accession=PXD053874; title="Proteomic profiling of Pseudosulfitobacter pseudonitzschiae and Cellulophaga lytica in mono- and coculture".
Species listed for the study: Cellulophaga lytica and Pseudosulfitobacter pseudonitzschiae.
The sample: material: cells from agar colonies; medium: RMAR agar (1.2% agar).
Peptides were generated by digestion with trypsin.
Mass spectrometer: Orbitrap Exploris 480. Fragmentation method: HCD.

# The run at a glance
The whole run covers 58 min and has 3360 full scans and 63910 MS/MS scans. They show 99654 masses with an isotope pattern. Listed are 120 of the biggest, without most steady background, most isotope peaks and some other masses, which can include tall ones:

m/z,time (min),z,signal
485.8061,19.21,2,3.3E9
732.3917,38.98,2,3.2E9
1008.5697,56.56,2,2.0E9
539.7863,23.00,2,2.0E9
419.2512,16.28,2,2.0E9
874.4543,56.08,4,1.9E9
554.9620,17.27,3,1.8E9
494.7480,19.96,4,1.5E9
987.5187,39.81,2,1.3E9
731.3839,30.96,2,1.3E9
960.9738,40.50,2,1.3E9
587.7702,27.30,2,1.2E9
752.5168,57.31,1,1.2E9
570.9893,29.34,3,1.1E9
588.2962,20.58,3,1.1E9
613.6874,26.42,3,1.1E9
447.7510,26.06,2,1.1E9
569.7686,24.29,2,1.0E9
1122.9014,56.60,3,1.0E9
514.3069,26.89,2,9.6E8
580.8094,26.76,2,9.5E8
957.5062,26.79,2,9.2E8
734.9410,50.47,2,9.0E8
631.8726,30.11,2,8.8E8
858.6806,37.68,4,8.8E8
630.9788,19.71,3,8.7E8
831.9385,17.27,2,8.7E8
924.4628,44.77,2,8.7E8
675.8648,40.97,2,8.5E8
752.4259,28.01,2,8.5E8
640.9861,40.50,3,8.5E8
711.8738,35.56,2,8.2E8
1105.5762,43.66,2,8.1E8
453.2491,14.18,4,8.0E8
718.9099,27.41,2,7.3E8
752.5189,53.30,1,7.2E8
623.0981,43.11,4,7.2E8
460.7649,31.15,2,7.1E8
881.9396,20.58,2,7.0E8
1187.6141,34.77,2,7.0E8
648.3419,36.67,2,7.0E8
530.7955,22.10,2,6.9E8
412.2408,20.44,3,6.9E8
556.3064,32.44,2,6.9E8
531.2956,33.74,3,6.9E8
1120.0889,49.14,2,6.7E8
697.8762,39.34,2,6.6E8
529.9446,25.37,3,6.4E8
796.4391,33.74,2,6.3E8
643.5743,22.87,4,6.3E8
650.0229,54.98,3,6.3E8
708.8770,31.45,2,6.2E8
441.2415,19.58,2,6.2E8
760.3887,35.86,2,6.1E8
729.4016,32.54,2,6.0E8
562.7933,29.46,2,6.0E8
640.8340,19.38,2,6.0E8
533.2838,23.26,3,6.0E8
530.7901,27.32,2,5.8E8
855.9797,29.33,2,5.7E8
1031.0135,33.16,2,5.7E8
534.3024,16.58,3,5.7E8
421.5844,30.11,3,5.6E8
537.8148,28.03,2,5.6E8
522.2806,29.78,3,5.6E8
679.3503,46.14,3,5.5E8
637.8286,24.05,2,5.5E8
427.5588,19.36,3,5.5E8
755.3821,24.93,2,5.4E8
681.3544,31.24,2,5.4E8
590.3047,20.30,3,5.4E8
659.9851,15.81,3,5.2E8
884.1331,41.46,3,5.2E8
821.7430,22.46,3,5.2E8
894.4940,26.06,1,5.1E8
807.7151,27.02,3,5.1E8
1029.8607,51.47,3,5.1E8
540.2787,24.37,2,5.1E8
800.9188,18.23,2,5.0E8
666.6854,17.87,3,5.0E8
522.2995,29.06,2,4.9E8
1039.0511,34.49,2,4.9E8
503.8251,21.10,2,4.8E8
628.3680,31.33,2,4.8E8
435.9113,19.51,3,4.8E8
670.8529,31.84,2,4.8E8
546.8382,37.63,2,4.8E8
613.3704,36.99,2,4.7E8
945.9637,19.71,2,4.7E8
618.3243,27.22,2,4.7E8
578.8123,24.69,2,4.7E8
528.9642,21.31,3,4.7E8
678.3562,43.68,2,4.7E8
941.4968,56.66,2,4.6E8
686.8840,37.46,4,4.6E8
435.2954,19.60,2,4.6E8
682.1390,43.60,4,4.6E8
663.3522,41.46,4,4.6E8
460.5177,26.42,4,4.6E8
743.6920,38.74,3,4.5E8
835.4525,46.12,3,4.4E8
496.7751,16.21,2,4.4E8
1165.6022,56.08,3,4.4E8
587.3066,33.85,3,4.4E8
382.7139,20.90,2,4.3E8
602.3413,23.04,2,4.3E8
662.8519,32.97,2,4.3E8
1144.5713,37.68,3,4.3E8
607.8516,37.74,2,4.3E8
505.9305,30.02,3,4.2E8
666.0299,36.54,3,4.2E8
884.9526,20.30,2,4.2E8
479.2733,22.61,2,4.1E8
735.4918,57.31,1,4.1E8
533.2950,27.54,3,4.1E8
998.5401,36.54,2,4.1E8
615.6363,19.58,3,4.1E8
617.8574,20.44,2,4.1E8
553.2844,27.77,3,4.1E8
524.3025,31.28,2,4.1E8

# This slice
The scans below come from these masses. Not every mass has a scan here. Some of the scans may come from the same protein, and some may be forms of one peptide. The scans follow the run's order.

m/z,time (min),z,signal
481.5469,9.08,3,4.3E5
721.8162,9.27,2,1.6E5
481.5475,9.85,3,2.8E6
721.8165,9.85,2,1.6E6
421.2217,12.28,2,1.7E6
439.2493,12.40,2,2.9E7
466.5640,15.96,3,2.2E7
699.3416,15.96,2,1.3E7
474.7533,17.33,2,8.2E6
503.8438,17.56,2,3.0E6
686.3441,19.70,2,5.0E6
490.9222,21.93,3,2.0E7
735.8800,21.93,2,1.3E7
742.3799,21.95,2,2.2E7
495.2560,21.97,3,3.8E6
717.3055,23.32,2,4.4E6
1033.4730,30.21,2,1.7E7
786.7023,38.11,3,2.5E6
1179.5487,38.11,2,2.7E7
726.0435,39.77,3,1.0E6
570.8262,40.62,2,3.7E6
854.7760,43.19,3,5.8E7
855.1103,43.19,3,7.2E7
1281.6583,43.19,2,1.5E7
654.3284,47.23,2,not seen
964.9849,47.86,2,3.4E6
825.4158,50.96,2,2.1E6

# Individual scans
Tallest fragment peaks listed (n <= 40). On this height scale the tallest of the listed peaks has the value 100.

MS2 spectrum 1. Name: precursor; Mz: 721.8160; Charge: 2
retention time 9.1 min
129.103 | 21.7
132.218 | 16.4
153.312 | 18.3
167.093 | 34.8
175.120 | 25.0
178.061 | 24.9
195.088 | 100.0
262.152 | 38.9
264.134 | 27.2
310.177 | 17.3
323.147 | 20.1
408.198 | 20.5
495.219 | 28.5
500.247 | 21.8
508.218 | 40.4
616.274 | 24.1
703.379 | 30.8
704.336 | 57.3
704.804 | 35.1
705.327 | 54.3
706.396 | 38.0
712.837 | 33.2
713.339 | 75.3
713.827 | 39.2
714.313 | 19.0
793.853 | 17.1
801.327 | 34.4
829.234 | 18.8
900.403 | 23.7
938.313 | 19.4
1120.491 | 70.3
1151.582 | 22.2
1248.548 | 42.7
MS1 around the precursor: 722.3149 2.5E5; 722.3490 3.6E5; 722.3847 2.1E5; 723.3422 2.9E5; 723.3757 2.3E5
Ranked matches:
- GHQGYVGEDGMHR	high, 99%
Annotated peaks:
a2 167.09
y1 175.12
b2 195.09
b3 323.15
y4 500.25
y7 801.33
y8 900.40
y10 1120.49
y11 1248.55

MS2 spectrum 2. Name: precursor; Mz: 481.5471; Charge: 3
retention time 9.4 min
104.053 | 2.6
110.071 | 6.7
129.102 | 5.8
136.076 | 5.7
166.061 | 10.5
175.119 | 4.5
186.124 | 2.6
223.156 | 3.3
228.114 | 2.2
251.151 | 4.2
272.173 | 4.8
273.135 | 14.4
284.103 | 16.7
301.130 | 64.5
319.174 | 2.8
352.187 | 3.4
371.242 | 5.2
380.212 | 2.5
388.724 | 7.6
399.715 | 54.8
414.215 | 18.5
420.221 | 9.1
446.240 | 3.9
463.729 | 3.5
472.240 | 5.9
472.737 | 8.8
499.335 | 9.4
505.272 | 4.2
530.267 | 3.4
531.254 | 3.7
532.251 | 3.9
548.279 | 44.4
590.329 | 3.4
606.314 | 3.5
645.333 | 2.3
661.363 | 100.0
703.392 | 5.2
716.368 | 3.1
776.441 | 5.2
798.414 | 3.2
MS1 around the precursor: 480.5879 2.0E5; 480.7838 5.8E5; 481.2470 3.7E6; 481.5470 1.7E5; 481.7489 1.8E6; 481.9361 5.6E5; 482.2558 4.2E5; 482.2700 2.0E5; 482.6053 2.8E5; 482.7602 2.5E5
Ranked matches:
- GHQGYVGEDGMHR	low, 60%
Annotated peaks:
Imm-M 104.05
Imm-H 110.07
Imm-Y 136.08
y1 175.12
Likely interfering peptide: YHIQTSGR/2 at m/z 481.25, with b2 301.13, y3 319.17, b3 414.22, y4 420.22, y5 548.28, y6 661.36

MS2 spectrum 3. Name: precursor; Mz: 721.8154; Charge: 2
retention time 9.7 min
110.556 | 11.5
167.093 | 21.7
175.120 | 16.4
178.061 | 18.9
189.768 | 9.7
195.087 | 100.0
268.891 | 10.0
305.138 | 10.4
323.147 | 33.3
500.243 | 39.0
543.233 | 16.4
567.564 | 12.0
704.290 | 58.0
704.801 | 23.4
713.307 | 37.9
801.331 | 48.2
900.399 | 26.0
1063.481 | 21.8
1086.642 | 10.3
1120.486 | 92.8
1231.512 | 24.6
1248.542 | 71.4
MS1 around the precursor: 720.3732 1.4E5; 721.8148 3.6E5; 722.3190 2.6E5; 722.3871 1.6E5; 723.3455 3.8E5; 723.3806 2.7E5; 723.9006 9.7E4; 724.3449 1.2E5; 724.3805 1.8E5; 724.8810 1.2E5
The same precursor as scan 1. Recurring here: that scan's b2, b3, y1, y4, y7, y8, y10 and y11.
Ranked matches:
- GHQGYVGEDGMHR	high, 99%
Annotated peaks:
a2 167.09
y1 175.12
b2 195.09
b3-H2O 305.14
b3 323.15
y4 500.24
b5 543.23
p-NH3++ 713.31
y7 801.33
y8 900.40
y10 1120.49
y11-NH3 1231.51
y11 1248.54

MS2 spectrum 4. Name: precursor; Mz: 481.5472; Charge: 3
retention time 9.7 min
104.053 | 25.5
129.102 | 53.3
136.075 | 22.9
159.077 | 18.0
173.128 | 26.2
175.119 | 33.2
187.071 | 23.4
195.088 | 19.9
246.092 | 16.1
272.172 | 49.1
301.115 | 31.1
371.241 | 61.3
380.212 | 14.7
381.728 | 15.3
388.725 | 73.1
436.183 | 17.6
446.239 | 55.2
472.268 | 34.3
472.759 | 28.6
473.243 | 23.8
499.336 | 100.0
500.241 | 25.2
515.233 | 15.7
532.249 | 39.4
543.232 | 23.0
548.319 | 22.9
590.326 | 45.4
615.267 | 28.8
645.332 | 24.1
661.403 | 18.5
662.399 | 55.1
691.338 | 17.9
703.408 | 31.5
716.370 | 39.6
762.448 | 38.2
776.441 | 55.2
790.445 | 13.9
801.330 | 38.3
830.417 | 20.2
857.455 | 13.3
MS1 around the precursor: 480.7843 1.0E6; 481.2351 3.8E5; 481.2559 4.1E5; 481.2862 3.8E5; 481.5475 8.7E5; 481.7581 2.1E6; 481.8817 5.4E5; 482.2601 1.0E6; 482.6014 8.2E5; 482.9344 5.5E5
The same neutral mass as scan 1, in a different charge state. The peaks in common include scan 1's b2, y1, y4 and y7.
Ranked matches:
- GHQGYVGEDGMHR	high, 99%
Annotated peaks:
Imm-M 104.05
Imm-Y 136.08
y1 175.12
b2 195.09
y4 500.24
b5 543.23
y5 615.27
y7 801.33

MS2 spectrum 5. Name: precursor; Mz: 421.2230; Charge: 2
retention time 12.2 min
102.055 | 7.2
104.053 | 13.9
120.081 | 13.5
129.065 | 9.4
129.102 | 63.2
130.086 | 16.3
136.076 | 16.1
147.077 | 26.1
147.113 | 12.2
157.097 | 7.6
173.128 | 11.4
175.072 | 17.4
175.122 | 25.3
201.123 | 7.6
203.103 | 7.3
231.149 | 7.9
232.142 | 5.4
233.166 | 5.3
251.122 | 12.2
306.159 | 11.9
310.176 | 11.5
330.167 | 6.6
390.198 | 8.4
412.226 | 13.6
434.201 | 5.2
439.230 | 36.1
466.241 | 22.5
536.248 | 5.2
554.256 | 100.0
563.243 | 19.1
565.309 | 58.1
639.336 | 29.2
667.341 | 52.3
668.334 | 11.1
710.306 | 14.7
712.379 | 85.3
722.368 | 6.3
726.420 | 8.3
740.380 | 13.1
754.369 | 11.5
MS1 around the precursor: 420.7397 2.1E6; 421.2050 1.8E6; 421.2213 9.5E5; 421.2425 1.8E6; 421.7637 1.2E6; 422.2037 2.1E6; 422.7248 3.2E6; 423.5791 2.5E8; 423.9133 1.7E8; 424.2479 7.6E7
Ranked matches:
- TTSELYK	medium, 75%
Annotated peaks:
Imm-E 102.06
y1-H2O 129.10
y1-NH3 130.09
Imm-Y 136.08
y1 147.11
b2 203.10
y2 310.18
y5 639.34
y6-H2O 722.37
y6 740.38
Likely interfering peptide: SSIDTYR/2 at m/z 421.21, with b2 175.07, y3 439.23, y4 554.26, y5 667.34, y6 754.37

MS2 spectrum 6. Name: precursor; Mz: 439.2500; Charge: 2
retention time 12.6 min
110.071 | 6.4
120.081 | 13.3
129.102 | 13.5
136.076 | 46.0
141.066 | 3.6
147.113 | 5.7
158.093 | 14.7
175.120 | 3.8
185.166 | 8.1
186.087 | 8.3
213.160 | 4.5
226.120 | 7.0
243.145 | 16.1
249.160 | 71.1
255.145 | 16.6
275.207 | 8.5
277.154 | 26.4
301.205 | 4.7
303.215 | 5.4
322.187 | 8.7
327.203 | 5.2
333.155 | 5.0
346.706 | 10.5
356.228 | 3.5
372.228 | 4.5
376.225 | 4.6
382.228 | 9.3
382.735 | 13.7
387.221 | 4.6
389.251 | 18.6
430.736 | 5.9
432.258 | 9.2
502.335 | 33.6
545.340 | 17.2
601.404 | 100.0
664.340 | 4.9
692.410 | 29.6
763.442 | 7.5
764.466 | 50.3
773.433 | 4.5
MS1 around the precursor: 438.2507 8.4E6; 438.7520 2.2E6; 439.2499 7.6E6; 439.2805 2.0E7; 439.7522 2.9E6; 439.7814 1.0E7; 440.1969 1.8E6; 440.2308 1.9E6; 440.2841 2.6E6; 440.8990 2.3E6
Ranked matches:
- NAFLEKR	high, 99%
Annotated peaks:
Imm-F 120.08
a2 158.09
y1 175.12
b2 186.09
y2 303.22
b3 333.16
y5++ 346.71
y6++ 382.23
p-NH3++ 430.74
y3 432.26
y4 545.34
y5 692.41
y6 763.44
Likely interfering peptide: LYVINKK/2 at m/z 439.28, with y1 147.11, y2 275.21, b2 277.15, b3 376.23, y3 389.25, y4 502.34, y5 601.40, y6 764.47

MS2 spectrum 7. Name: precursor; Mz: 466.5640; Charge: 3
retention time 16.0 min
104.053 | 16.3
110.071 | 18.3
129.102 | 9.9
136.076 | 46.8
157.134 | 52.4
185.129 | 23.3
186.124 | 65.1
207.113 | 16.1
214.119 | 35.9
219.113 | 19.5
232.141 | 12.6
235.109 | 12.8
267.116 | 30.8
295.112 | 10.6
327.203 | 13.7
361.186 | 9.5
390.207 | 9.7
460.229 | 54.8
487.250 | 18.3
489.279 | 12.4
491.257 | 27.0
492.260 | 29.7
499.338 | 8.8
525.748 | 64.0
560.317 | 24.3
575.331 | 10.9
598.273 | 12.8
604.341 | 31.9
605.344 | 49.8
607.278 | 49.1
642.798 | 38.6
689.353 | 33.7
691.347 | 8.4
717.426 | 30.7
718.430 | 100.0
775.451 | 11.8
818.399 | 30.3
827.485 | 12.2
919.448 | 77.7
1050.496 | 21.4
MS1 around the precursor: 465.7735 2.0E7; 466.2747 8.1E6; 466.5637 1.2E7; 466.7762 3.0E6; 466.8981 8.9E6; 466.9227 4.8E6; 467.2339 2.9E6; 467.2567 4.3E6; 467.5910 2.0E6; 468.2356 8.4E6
Ranked matches:
- LAYMTEEAKEGR	high, 99%
Annotated peaks:
Imm-M 104.05
Imm-Y 136.08
a2 157.13
b2 185.13
int. AY-CO 207.11
y2 232.14
int. AY 235.11
int. YM-CO 267.12
int. YM 295.11
y3 361.19
y8++ 460.23
y4 489.28
y9++ 525.75
y5 560.32
y10-H2O++ 598.27
y10++ 607.28
y11++ 642.80
y6 689.35
y7 818.40
y8 919.45
y9 1050.50
Likely interfering peptide: NVIITGASR/2 at m/z 465.77, with b2 214.12, b3 327.20, y4 390.21, y5 491.26, y6 604.34, y7 717.43

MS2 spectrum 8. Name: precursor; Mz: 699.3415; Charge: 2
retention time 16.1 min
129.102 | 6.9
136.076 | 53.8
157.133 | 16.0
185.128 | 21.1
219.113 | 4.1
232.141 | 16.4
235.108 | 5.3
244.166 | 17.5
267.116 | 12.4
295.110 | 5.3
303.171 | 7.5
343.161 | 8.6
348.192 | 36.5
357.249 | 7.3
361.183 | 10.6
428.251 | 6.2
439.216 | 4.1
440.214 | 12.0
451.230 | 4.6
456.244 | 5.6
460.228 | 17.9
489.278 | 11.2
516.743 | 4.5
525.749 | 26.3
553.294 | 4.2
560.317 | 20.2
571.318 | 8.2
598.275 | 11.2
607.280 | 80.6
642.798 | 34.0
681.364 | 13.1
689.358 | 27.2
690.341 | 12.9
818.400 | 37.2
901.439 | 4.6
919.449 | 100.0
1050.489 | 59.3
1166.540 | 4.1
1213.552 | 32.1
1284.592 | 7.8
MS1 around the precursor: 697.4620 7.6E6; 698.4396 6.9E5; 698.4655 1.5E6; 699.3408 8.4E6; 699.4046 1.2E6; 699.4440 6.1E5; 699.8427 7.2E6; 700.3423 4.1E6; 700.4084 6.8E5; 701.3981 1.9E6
Same neutral mass as scan 7, at another charge and at about the same time. The peaks in common include scan 7's y6, y7, y8, y8++, y9, y9++, y10++ and y11++.
Ranked matches:
- LAYMTEEAKEGR	high, 99%
Annotated peaks:
Imm-Y 136.08
a2 157.13
b2 185.13
y2 232.14
int. AY 235.11
int. YM-CO 267.12
int. YM 295.11
b3 348.19
y3 361.18
y8++ 460.23
y4 489.28
y9-H2O++ 516.74
y9++ 525.75
y5 560.32
y10-H2O++ 598.28
y10++ 607.28
y11++ 642.80
y6 689.36
p-H2O++ 690.34
y7 818.40
y8-H2O 901.44
y8 919.45
y9 1050.49
b10 1166.54
y10 1213.55
y11 1284.59

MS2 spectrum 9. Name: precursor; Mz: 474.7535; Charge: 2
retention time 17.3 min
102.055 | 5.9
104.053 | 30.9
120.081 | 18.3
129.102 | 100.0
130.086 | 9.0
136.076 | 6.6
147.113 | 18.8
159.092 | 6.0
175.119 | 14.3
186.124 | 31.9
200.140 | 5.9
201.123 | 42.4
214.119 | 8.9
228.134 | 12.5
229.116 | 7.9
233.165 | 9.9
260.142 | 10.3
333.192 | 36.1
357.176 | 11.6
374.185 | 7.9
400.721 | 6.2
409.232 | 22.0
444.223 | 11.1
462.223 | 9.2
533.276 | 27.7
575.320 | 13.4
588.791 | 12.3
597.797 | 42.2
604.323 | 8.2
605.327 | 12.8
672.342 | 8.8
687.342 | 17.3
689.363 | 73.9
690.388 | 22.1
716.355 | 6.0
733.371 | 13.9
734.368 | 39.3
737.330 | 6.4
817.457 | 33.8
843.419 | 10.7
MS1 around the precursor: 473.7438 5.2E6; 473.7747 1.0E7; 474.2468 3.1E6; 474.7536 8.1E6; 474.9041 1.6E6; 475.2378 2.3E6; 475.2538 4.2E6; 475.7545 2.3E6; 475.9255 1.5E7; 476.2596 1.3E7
Ranked matches:
- MKNIEWK	high, 98%
Annotated peaks:
Imm-E 102.06
Imm-M 104.05
y1-H2O 129.10
y1-NH3 130.09
y1 147.11
Imm-W 159.09
b2 260.14
y2 333.19
int. NIE 357.18
b3 374.19
y6-NH3++ 400.72
y6++ 409.23
y3-H2O 444.22
y4 575.32
y5-NH3 672.34
y5 689.36
y6 817.46

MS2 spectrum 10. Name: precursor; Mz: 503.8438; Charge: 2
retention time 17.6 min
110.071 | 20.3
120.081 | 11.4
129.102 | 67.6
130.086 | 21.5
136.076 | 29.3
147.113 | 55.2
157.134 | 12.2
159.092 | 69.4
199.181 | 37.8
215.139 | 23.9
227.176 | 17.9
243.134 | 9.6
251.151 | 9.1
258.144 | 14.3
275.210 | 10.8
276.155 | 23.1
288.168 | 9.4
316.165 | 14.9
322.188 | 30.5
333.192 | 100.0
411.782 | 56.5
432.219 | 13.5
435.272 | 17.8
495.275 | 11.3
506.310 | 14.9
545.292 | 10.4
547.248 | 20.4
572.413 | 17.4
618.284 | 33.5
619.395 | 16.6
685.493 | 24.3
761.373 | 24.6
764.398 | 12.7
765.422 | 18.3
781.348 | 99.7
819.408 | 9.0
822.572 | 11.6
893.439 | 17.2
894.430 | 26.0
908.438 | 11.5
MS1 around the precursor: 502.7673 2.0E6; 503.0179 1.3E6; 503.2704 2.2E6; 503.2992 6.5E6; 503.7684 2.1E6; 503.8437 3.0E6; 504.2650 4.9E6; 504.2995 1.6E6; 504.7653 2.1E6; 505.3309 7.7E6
Ranked matches:
- ALHIAIIKK	high, 99%
Annotated peaks:
Imm-H 110.07
y1-H2O 129.10
y1-NH3 130.09
y1 147.11
a2 157.13
y2 275.21
b3 322.19
y7++ 411.78
b4 435.27
b5 506.31
y5 572.41
b6 619.40
y6 685.49
Likely interfering peptide: ILYADAEGR/2 at m/z 504.26, with b2 227.18, y4 432.22, y5 547.25, y6 618.28, y7 781.35, y8 894.43

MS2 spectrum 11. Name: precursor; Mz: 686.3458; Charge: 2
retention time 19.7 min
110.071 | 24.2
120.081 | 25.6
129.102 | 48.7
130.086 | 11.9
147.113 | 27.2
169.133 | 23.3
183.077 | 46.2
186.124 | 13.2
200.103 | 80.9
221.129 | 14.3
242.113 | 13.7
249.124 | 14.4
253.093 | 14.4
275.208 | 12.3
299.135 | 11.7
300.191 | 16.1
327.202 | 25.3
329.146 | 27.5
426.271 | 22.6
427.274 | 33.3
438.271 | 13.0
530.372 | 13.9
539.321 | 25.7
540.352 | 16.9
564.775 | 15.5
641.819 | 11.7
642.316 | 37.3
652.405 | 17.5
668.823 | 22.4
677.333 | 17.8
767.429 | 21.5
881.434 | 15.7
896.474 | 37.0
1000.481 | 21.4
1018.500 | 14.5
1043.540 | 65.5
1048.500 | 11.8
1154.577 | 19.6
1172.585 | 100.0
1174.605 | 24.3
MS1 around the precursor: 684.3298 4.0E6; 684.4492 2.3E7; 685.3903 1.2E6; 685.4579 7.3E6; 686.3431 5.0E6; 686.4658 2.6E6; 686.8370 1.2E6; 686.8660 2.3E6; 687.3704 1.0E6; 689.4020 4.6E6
Ranked matches:
- AQEFEDITYKK	high, 99%
Annotated peaks:
Imm-F 120.08
y1-H2O 129.10
y1-NH3 130.09
y1 147.11
b2-NH3 183.08
b2 200.10
y2 275.21
b3 329.15
y3 438.27
y4 539.32
y10-H2O++ 641.82
y10-NH3++ 642.32
y5 652.41
p-H2O++ 677.33
y6 767.43
y7 896.47
y8 1043.54
y9-H2O 1154.58
y9 1172.59

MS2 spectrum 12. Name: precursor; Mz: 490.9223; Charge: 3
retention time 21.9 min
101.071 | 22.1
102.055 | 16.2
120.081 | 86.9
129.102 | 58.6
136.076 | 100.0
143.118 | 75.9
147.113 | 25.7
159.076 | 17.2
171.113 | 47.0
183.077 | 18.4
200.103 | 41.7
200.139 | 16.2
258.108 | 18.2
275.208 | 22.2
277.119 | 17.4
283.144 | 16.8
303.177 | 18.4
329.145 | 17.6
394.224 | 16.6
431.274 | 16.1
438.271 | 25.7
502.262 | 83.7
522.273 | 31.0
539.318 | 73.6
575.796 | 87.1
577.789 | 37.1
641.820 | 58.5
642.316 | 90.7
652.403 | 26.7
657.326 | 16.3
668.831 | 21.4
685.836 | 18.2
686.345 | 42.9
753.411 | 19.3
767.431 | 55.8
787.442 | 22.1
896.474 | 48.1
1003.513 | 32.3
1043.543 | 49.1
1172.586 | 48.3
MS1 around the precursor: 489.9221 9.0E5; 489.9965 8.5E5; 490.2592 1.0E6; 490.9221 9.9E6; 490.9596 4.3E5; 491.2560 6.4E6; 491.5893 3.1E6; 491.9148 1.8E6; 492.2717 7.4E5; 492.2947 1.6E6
Relative to scan 11, this peptide measures about 99.07 Da heavier. Shared peaks include scan 11's y2, y3, y4, y5, y6, y7, y8 and y9.
Ranked matches:
- VAQEFEDITYKK	high, 99%
Annotated peaks:
Imm-Q 101.07
Imm-E 102.06
Imm-F 120.08
y1-H2O 129.10
Imm-Y 136.08
a2 143.12
y1 147.11
b2 171.11
int. AQ 200.10
int. QE 258.11
y2 275.21
int. EF 277.12
int. AQE 329.15
y3 438.27
y8++ 522.27
y4 539.32
y9-H2O++ 577.79
y10-H2O++ 641.82
y10-NH3++ 642.32
y5 652.40
y11++ 686.35
y6 767.43
y7 896.47
y8 1043.54
y9 1172.59

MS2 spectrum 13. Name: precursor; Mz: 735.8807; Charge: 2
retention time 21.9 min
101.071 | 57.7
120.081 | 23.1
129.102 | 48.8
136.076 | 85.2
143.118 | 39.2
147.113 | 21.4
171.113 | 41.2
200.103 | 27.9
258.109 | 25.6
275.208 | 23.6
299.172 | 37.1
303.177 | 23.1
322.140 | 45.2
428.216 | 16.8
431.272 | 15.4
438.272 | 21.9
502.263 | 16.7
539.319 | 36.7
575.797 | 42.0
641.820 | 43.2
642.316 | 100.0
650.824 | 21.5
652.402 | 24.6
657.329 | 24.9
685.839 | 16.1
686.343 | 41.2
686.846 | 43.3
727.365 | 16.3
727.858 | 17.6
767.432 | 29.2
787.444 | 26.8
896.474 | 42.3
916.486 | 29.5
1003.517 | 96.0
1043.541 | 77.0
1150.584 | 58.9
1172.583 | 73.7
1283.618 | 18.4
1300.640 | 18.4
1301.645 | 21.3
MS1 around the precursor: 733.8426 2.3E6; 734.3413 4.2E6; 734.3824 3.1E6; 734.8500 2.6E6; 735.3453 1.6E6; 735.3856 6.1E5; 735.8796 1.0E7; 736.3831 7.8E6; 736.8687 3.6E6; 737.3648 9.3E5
Same neutral mass as scan 12, in a different charge state and at about the same time. The peaks in common include scan 12's y3, y4, y5, y6, y7, y8, y9 and y11++.
Ranked matches:
- VAQEFEDITYKK	high, 99%
Annotated peaks:
Imm-Q 101.07
Imm-F 120.08
y1-H2O 129.10
Imm-Y 136.08
a2 143.12
y1 147.11
b2 171.11
int. AQ 200.10
int. QE 258.11
y2 275.21
b3 299.17
b4 428.22
y3 438.27
y4 539.32
y10-H2O++ 641.82
y10-NH3++ 642.32
y10++ 650.82
y5 652.40
y11++ 686.34
y11++ iso1 686.85
p-NH3++ 727.37
y6 767.43
y7 896.47
y8 1043.54
y9 1172.58
y10-NH3 1283.62
y10 1300.64
y10 iso1 1301.65

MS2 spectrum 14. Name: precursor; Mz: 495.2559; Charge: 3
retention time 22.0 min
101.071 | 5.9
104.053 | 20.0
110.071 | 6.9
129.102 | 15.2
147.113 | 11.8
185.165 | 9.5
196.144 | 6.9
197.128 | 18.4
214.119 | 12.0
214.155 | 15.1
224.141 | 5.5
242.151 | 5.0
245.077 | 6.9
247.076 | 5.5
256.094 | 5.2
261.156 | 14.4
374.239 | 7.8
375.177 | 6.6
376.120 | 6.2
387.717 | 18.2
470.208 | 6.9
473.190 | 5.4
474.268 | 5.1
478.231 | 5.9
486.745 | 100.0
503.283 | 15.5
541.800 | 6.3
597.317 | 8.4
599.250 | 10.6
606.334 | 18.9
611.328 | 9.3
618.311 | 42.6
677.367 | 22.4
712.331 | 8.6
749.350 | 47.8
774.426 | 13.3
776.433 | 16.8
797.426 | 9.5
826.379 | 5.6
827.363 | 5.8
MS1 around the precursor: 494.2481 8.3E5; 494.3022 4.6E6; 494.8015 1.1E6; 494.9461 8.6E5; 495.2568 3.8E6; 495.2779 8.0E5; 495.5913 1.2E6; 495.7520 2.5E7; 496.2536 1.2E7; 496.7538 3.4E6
Ranked matches:
- DSAQATLSVHDALR	fairly high, 90%
Annotated peaks:
Imm-Q 101.07
Imm-H 110.07
b3-H2O 256.09
y4 474.27
y10++ 541.80
y11-NH3++ 597.32
y5 611.33
y7 797.43
Likely interfering peptide: QLMDELNK/2 at m/z 495.75, with y1 147.11, b2 242.15, y2 261.16, y3 374.24, y4 503.28, y5 618.31, y6 749.35

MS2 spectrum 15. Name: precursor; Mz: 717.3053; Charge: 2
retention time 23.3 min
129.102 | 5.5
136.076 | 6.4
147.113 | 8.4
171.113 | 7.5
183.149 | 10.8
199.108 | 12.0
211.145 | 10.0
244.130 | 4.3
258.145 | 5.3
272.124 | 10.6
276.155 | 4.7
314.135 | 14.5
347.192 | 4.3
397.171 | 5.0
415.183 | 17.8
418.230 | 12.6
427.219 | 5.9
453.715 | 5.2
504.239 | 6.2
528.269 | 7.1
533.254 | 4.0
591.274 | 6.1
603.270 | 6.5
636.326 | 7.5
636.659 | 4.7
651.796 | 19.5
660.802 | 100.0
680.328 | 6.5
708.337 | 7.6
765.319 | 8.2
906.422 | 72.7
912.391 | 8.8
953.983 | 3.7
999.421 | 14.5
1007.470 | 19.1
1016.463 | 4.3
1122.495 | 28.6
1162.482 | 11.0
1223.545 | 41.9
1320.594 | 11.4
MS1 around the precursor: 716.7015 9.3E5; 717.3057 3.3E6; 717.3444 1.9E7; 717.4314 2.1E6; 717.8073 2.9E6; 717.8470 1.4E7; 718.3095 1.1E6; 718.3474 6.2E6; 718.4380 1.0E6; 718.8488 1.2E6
Ranked matches:
- DGVYSFC[+71.0371]SGGDQK	fairly high, 90%
Annotated peaks:
y1-H2O 129.10
Imm-Y 136.08
y1 147.11
a3 244.13
y2-NH3 258.15
b3 272.12
y5 504.24
y6 591.27
y7 765.32
y8 912.39
y9 999.42
y10 1162.48
Likely interfering peptide: IPTDTPEFDAAEK/2 at m/z 717.34, with b2 211.15, y2 276.16, y3 347.19, y4 418.23, b4 427.22, b5 528.27, y5 533.25, y6 680.33, y8 906.42, y9 1007.47, b9 1016.46, y10 1122.50, y11 1223.55, y12 1320.59

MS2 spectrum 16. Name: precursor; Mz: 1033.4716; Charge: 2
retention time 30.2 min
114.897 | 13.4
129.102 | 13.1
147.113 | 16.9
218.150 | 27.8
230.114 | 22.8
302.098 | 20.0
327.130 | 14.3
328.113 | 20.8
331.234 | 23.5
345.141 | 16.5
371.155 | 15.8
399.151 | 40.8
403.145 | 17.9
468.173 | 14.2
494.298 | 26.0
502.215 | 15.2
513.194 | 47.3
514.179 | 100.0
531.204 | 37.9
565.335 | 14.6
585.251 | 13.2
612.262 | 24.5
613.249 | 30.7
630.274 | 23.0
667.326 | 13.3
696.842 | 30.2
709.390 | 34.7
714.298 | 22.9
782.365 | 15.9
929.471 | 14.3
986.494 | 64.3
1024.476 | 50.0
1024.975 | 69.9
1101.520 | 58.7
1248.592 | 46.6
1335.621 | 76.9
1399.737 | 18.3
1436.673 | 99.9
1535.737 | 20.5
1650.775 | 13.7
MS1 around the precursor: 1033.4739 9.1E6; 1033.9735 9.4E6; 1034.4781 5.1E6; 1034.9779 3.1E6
Ranked matches:
- QTDADVTSFDGGYGSAYLAK	high, 99%
Annotated peaks:
y1-H2O 129.10
y1 147.11
y2 218.15
b2 230.11
int. DAD 302.10
b3-H2O 327.13
b3-NH3 328.11
y3 331.23
b3 345.14
b4-NH3 399.15
int. TDAD 403.15
y4 494.30
b5-H2O 513.19
b5-NH3 514.18
b5 531.20
y5 565.34
b6-H2O 612.26
b6-NH3 613.25
b6 630.27
y7 709.39
b7-NH3 714.30
y9 929.47
y10 986.49
p-H2O++ 1024.48
p-H2O++ iso1 1024.98
y11 1101.52
y12 1248.59
y13 1335.62
y14 1436.67
y15 1535.74
y16 1650.78

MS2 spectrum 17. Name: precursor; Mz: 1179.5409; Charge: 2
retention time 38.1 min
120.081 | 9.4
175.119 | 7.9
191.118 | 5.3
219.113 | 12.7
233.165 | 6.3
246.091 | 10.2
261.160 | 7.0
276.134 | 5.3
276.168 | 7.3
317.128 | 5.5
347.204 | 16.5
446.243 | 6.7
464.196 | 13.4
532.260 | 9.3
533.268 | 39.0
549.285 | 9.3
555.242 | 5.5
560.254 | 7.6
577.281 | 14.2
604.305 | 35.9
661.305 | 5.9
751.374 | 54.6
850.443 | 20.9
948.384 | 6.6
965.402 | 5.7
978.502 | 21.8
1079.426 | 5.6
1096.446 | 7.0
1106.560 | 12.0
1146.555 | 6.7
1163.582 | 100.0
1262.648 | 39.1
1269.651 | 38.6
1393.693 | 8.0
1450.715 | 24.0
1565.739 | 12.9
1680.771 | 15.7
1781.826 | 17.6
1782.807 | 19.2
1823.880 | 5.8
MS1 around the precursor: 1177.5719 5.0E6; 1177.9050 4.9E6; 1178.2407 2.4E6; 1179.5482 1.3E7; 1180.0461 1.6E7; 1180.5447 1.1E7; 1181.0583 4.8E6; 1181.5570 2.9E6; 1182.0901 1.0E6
Ranked matches:
- FAMNLTDDGMVGQQVFAGEATR	fairly high, 90%
Annotated peaks:
Imm-F 120.08
y1 175.12
a2 191.12
b2 219.11
int. MN 246.09
int. FAG 276.13
y2 276.17
int. AMN 317.13
y3 347.20
int. QVFA 446.24
b4 464.20
y5 533.27
a5 549.29
b5-NH3 560.25
b5 577.28
y6 604.31
b6-NH3 661.31
y7 751.37
y8 850.44
b9-NH3 948.38
b9 965.40
y9 978.50
b10-NH3 1079.43
b10 1096.45
y10 1106.56
y11-NH3 1146.56
y11 1163.58
y12 1262.65
y13 1393.69
y14 1450.72
y15 1565.74
y16 1680.77
y17 1781.83

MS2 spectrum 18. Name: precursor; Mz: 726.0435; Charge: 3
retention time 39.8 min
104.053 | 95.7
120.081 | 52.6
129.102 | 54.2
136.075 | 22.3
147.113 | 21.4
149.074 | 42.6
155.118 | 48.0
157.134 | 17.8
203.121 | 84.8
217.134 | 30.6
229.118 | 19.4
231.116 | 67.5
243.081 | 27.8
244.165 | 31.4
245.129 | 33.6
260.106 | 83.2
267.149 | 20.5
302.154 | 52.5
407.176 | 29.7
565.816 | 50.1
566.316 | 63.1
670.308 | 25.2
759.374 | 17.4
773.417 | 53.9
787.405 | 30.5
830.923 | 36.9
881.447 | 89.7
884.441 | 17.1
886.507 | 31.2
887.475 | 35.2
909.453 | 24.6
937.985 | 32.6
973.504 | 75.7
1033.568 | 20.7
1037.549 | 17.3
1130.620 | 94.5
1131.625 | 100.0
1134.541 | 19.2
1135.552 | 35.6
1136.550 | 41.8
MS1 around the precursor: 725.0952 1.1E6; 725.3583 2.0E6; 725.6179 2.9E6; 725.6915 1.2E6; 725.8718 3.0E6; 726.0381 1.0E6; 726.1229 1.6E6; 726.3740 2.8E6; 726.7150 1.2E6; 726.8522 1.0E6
Ranked matches: no confident match

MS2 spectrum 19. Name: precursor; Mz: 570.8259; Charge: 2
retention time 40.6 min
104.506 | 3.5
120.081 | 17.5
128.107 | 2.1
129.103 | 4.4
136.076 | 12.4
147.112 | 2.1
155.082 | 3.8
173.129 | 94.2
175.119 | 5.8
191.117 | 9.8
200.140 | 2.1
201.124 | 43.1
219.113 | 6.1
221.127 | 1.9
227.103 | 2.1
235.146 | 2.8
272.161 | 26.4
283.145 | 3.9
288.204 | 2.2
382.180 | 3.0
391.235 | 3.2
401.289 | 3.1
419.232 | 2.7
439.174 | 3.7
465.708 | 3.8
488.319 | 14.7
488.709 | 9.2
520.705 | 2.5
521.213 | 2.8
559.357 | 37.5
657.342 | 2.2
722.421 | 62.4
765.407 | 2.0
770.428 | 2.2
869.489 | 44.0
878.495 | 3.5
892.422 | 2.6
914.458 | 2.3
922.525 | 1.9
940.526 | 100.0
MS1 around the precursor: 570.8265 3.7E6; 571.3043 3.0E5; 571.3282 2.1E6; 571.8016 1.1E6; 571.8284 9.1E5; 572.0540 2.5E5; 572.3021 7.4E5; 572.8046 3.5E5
Ranked matches:
- SIAFYASLLR	high, 99%
Annotated peaks:
Imm-F 120.08
Imm-Y 136.08
a2 173.13
y1 175.12
int. AF-CO 191.12
b2 201.12
int. AF 219.11
b3 272.16
y2 288.20
a4 391.24
y3 401.29
b4 419.23
y4 488.32
y5 559.36
y6 722.42
y7 869.49
y8-H2O 922.53
y8 940.53

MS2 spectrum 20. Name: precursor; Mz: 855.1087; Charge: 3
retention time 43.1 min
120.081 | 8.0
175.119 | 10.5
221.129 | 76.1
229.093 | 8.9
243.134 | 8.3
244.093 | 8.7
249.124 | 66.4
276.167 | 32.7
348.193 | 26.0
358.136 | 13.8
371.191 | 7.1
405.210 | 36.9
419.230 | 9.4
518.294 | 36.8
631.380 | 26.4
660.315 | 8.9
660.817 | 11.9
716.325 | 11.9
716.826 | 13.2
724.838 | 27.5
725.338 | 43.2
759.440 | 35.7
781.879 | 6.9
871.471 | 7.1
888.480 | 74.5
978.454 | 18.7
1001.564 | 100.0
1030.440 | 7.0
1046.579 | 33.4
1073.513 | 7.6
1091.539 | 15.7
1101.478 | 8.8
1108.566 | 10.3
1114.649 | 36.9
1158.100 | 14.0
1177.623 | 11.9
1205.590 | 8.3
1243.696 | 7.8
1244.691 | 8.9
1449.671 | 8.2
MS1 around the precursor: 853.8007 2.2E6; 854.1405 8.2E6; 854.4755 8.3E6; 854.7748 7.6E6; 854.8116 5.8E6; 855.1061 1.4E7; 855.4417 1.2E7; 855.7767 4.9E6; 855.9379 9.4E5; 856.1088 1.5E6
Ranked matches:
- TFVASKDNDINNEIIEQLLETR isolated at M+1	medium, 80%
- TFVASKDNDINN(+0.98)EIIEQLLETR	very low, 5%
Annotated peaks, assuming the first:
Imm-F 120.08
y1 175.12
a2 221.13
int. NN 229.09
int. EI 243.13
int. NE 244.09
b2 249.12
y2 276.17
b3 348.19
int. NNE 358.14
int. IEQ 371.19
y3 405.21
b4 419.23
y4 518.29
y5 631.38
b12++ 660.32
b12++ iso1 660.82
b13-NH3++ 716.33
b13-NH3++ iso1 716.83
b13++ 724.84
b13++ iso1 725.34
y6 759.44
y7 888.48
b9 978.45
y8 1001.56
b10 1091.54
y9 1114.65
b11 1205.59
y10 1243.70
y10 iso1 1244.69

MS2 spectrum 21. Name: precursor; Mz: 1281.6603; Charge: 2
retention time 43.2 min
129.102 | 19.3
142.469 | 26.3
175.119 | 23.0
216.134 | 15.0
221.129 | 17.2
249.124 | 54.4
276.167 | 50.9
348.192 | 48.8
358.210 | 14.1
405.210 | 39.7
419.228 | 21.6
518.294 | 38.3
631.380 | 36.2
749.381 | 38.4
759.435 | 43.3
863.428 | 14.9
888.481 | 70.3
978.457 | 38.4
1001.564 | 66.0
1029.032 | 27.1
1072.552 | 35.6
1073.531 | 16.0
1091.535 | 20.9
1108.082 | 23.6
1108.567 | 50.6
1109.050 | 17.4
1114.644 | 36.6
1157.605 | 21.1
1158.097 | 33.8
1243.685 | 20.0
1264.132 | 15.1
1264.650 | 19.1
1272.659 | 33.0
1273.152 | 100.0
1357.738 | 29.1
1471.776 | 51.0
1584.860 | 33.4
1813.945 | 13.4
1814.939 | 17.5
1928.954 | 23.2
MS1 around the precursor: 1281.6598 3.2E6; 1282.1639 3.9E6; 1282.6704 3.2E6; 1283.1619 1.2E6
Ranked matches:
- TFVASKDNDINNEIIEQLLETR	high, 99%
Annotated peaks:
y1 175.12
int. SK 216.13
a2 221.13
b2 249.12
y2 276.17
b3 348.19
y3 405.21
b4 419.23
y4 518.29
y5 631.38
b7 749.38
y6 759.44
b8 863.43
y7 888.48
b9 978.46
y8 1001.56
y17++ 1029.03
y18++ 1072.55
b10-H2O 1073.53
b10 1091.54
y19++ 1108.08
y9 1114.64
y20++ 1157.61
y20++ iso1 1158.10
y10 1243.69
p-H2O++ 1272.66
p-NH3++ 1273.15
y11 1357.74
y12 1471.78
y13 1584.86
y15 1813.95
y15 iso1 1814.94
y16 1928.95

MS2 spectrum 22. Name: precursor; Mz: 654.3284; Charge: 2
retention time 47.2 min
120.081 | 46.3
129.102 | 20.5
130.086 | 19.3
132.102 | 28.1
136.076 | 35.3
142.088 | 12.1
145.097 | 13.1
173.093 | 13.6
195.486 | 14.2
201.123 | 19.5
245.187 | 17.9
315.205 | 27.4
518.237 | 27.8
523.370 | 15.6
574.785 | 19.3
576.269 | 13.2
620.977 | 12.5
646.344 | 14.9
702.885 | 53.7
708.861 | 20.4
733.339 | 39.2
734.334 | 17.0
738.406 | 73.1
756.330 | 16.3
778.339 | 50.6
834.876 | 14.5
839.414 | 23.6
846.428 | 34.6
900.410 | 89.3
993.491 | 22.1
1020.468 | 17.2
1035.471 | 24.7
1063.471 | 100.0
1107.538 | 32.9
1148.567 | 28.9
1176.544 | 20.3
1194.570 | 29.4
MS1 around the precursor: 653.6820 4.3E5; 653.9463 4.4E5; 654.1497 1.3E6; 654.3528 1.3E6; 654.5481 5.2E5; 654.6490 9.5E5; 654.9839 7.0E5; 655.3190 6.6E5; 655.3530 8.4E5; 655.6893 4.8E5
Ranked matches:
- LSNFISTDYIL plus a sodium ion in place of a proton (+21.982 Da), site not determined	fairly high, 90%
Annotated peaks:
Imm-F 120.08
y1 132.10
Imm-Y 136.08
b2 201.12
y2 245.19
y6 733.34
y7 846.43
b8 900.41
y8 993.49
a9 1035.47
b9 1063.47
y9 1107.54
a10 1148.57
b10 1176.54
y10 1194.57

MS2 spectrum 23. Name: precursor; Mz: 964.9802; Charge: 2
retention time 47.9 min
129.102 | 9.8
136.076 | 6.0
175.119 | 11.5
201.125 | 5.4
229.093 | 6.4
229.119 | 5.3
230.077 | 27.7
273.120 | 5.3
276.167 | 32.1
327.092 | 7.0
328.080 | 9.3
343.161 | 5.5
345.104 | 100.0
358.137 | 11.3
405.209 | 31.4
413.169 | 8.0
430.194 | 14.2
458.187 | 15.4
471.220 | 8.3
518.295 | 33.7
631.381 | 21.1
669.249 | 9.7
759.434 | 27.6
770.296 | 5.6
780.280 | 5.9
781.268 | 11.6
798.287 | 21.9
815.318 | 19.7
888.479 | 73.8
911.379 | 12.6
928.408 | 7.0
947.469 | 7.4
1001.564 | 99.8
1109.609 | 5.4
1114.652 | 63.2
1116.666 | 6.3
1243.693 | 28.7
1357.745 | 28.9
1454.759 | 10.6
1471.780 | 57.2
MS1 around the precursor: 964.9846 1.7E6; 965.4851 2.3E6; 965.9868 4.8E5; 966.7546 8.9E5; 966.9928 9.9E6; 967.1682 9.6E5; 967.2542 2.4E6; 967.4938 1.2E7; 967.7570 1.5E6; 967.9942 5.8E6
Against scan 21, the neutral mass is about 633.36 Da lighter. Shared peaks include that scan's y5, y6, y7, y8, y9, y10, y11 and y12. Moved by the same mass: that scan's b9 to 345.10 (b3 here).
Ranked matches:
- DNDINNEIIEQLLETR	high, 99%
Annotated peaks:
y1 175.12
int. DI-CO 201.13
int. NN 229.09
int. DI 229.12
b2 230.08
y2 276.17
b3-H2O 327.09
b3-NH3 328.08
int. NDI 343.16
b3 345.10
int. NNE 358.14
y3 405.21
a4 430.19
b4 458.19
int. INNE 471.22
y4 518.30
y5 631.38
b6-NH3 669.25
y6 759.43
b7-NH3 798.29
b7 815.32
y7 888.48
b8-NH3 911.38
b8 928.41
y8 1001.56
y9 1114.65
y10 1243.69
y11 1357.75
y12-NH3 1454.76
y12 1471.78

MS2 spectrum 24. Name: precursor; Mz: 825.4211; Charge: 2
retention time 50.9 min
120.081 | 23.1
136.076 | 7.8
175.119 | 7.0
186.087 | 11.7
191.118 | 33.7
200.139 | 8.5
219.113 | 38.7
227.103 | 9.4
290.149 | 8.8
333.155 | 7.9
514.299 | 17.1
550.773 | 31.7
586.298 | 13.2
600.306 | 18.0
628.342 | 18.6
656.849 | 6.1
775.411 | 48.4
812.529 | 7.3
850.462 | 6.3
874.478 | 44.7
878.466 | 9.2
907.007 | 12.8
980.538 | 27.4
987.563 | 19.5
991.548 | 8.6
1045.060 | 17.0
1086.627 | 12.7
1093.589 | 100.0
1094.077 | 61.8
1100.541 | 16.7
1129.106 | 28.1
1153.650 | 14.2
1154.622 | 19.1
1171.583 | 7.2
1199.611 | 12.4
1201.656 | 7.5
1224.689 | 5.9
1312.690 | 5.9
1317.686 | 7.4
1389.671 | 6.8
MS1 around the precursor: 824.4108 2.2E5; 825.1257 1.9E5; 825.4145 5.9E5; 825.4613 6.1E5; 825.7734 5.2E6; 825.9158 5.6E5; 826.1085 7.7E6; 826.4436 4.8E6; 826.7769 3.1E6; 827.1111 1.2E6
Ranked matches:
- ANFYYLDLQDFLK	fairly high, 90%
Annotated peaks:
Imm-F 120.08
Imm-Y 136.08
b2 186.09
b3 333.16
y7 878.47
y8 991.55
y9 1154.62
y10 1317.69
Likely interfering peptide: AFAPEFLNRIDDVIVFNPLER/3 at m/z 825.77, with y1 175.12, b2 219.11, b3 290.15, y4 514.30, y5 628.34, y6 775.41, y7 874.48, y8 987.56, y9 1086.63, y10 1201.66

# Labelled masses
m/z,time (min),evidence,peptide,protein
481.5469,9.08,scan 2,GHQGYVGEDGMHR (uncertain),"menB, if the peptide is right"
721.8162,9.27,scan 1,GHQGYVGEDGMHR,menB
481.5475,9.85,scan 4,GHQGYVGEDGMHR,menB
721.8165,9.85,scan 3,GHQGYVGEDGMHR,menB
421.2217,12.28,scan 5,TTSELYK (uncertain),"menB, if the peptide is right"
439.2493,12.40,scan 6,NAFLEKR,menB
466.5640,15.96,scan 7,LAYMTEEAKEGR,menB
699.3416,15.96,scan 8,LAYMTEEAKEGR,menB
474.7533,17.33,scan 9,MKNIEWK,menB
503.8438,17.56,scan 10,ALHIAIIKK,Uncharacterized protein (F0R9L3)
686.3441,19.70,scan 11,AQEFEDITYKK,menB
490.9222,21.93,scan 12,VAQEFEDITYKK,menB
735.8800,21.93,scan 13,VAQEFEDITYKK,menB
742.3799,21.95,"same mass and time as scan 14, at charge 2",DSAQATLSVHDALR,Glyceraldehyde-3-phosphate dehydrogenase (NADP(+)) (F0RAZ1)
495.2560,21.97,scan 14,DSAQATLSVHDALR,Glyceraldehyde-3-phosphate dehydrogenase (NADP(+)) (F0RAZ1)
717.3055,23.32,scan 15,DGVYSFC[+71.0371]SGGDQK,menB
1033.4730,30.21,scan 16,QTDADVTSFDGGYGSAYLAK,menB
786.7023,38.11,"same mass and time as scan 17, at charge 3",FAMNLTDDGMVGQQVFAGEATR,menB
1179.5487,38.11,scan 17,FAMNLTDDGMVGQQVFAGEATR,menB
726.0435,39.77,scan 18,unknown,-
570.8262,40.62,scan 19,SIAFYASLLR,Uncharacterized protein (F0R9L3)
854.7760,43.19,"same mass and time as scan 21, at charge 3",TFVASKDNDINNEIIEQLLETR,Glyceraldehyde-3-phosphate dehydrogenase (NADP(+)) (F0RAZ1)
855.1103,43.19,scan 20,TFVASKDNDINNEIIEQLLETR isolated at M+1 (uncertain),Glyceraldehyde-3-phosphate dehydrogenase (NADP(+)) (F0RAZ1)
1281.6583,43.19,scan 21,TFVASKDNDINNEIIEQLLETR,Glyceraldehyde-3-phosphate dehydrogenase (NADP(+)) (F0RAZ1)
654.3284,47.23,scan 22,LSNFISTDYIL + a sodium ion in place of a proton (+21.982 Da) (site open),Glyceraldehyde-3-phosphate dehydrogenase (NADP(+)) (F0RAZ1)
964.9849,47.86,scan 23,DNDINNEIIEQLLETR,Glyceraldehyde-3-phosphate dehydrogenase (NADP(+)) (F0RAZ1)
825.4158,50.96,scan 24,ANFYYLDLQDFLK,Uncharacterized protein (F0R9L3)

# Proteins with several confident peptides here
- Scans 1, 3, 4, 6, 7, 8, 9, 11, 12, 13, 15, 16 and 17: 9 peptides of 1,4-dihydroxy-2-naphthoyl-CoA synthase (menB, F0RC85). These scans cover residues 17-35, 88-100, 103-115, 165-184 and 245-285 of its 296 residues. Scans 2 and 5 may belong here too.
- Scans 10, 19 and 24: 3 peptides of Uncharacterized protein (Celly_1521, F0R9L3). These scans cover residues 32-40, 81-93 and 102-111 of its 126 residues.
- Scans 14, 20, 21, 22 and 23: 4 peptides of Glyceraldehyde-3-phosphate dehydrogenase (NADP(+)) (Celly_2751, F0RAZ1). These scans cover residues 477-490 and 496-528 of its 528 residues.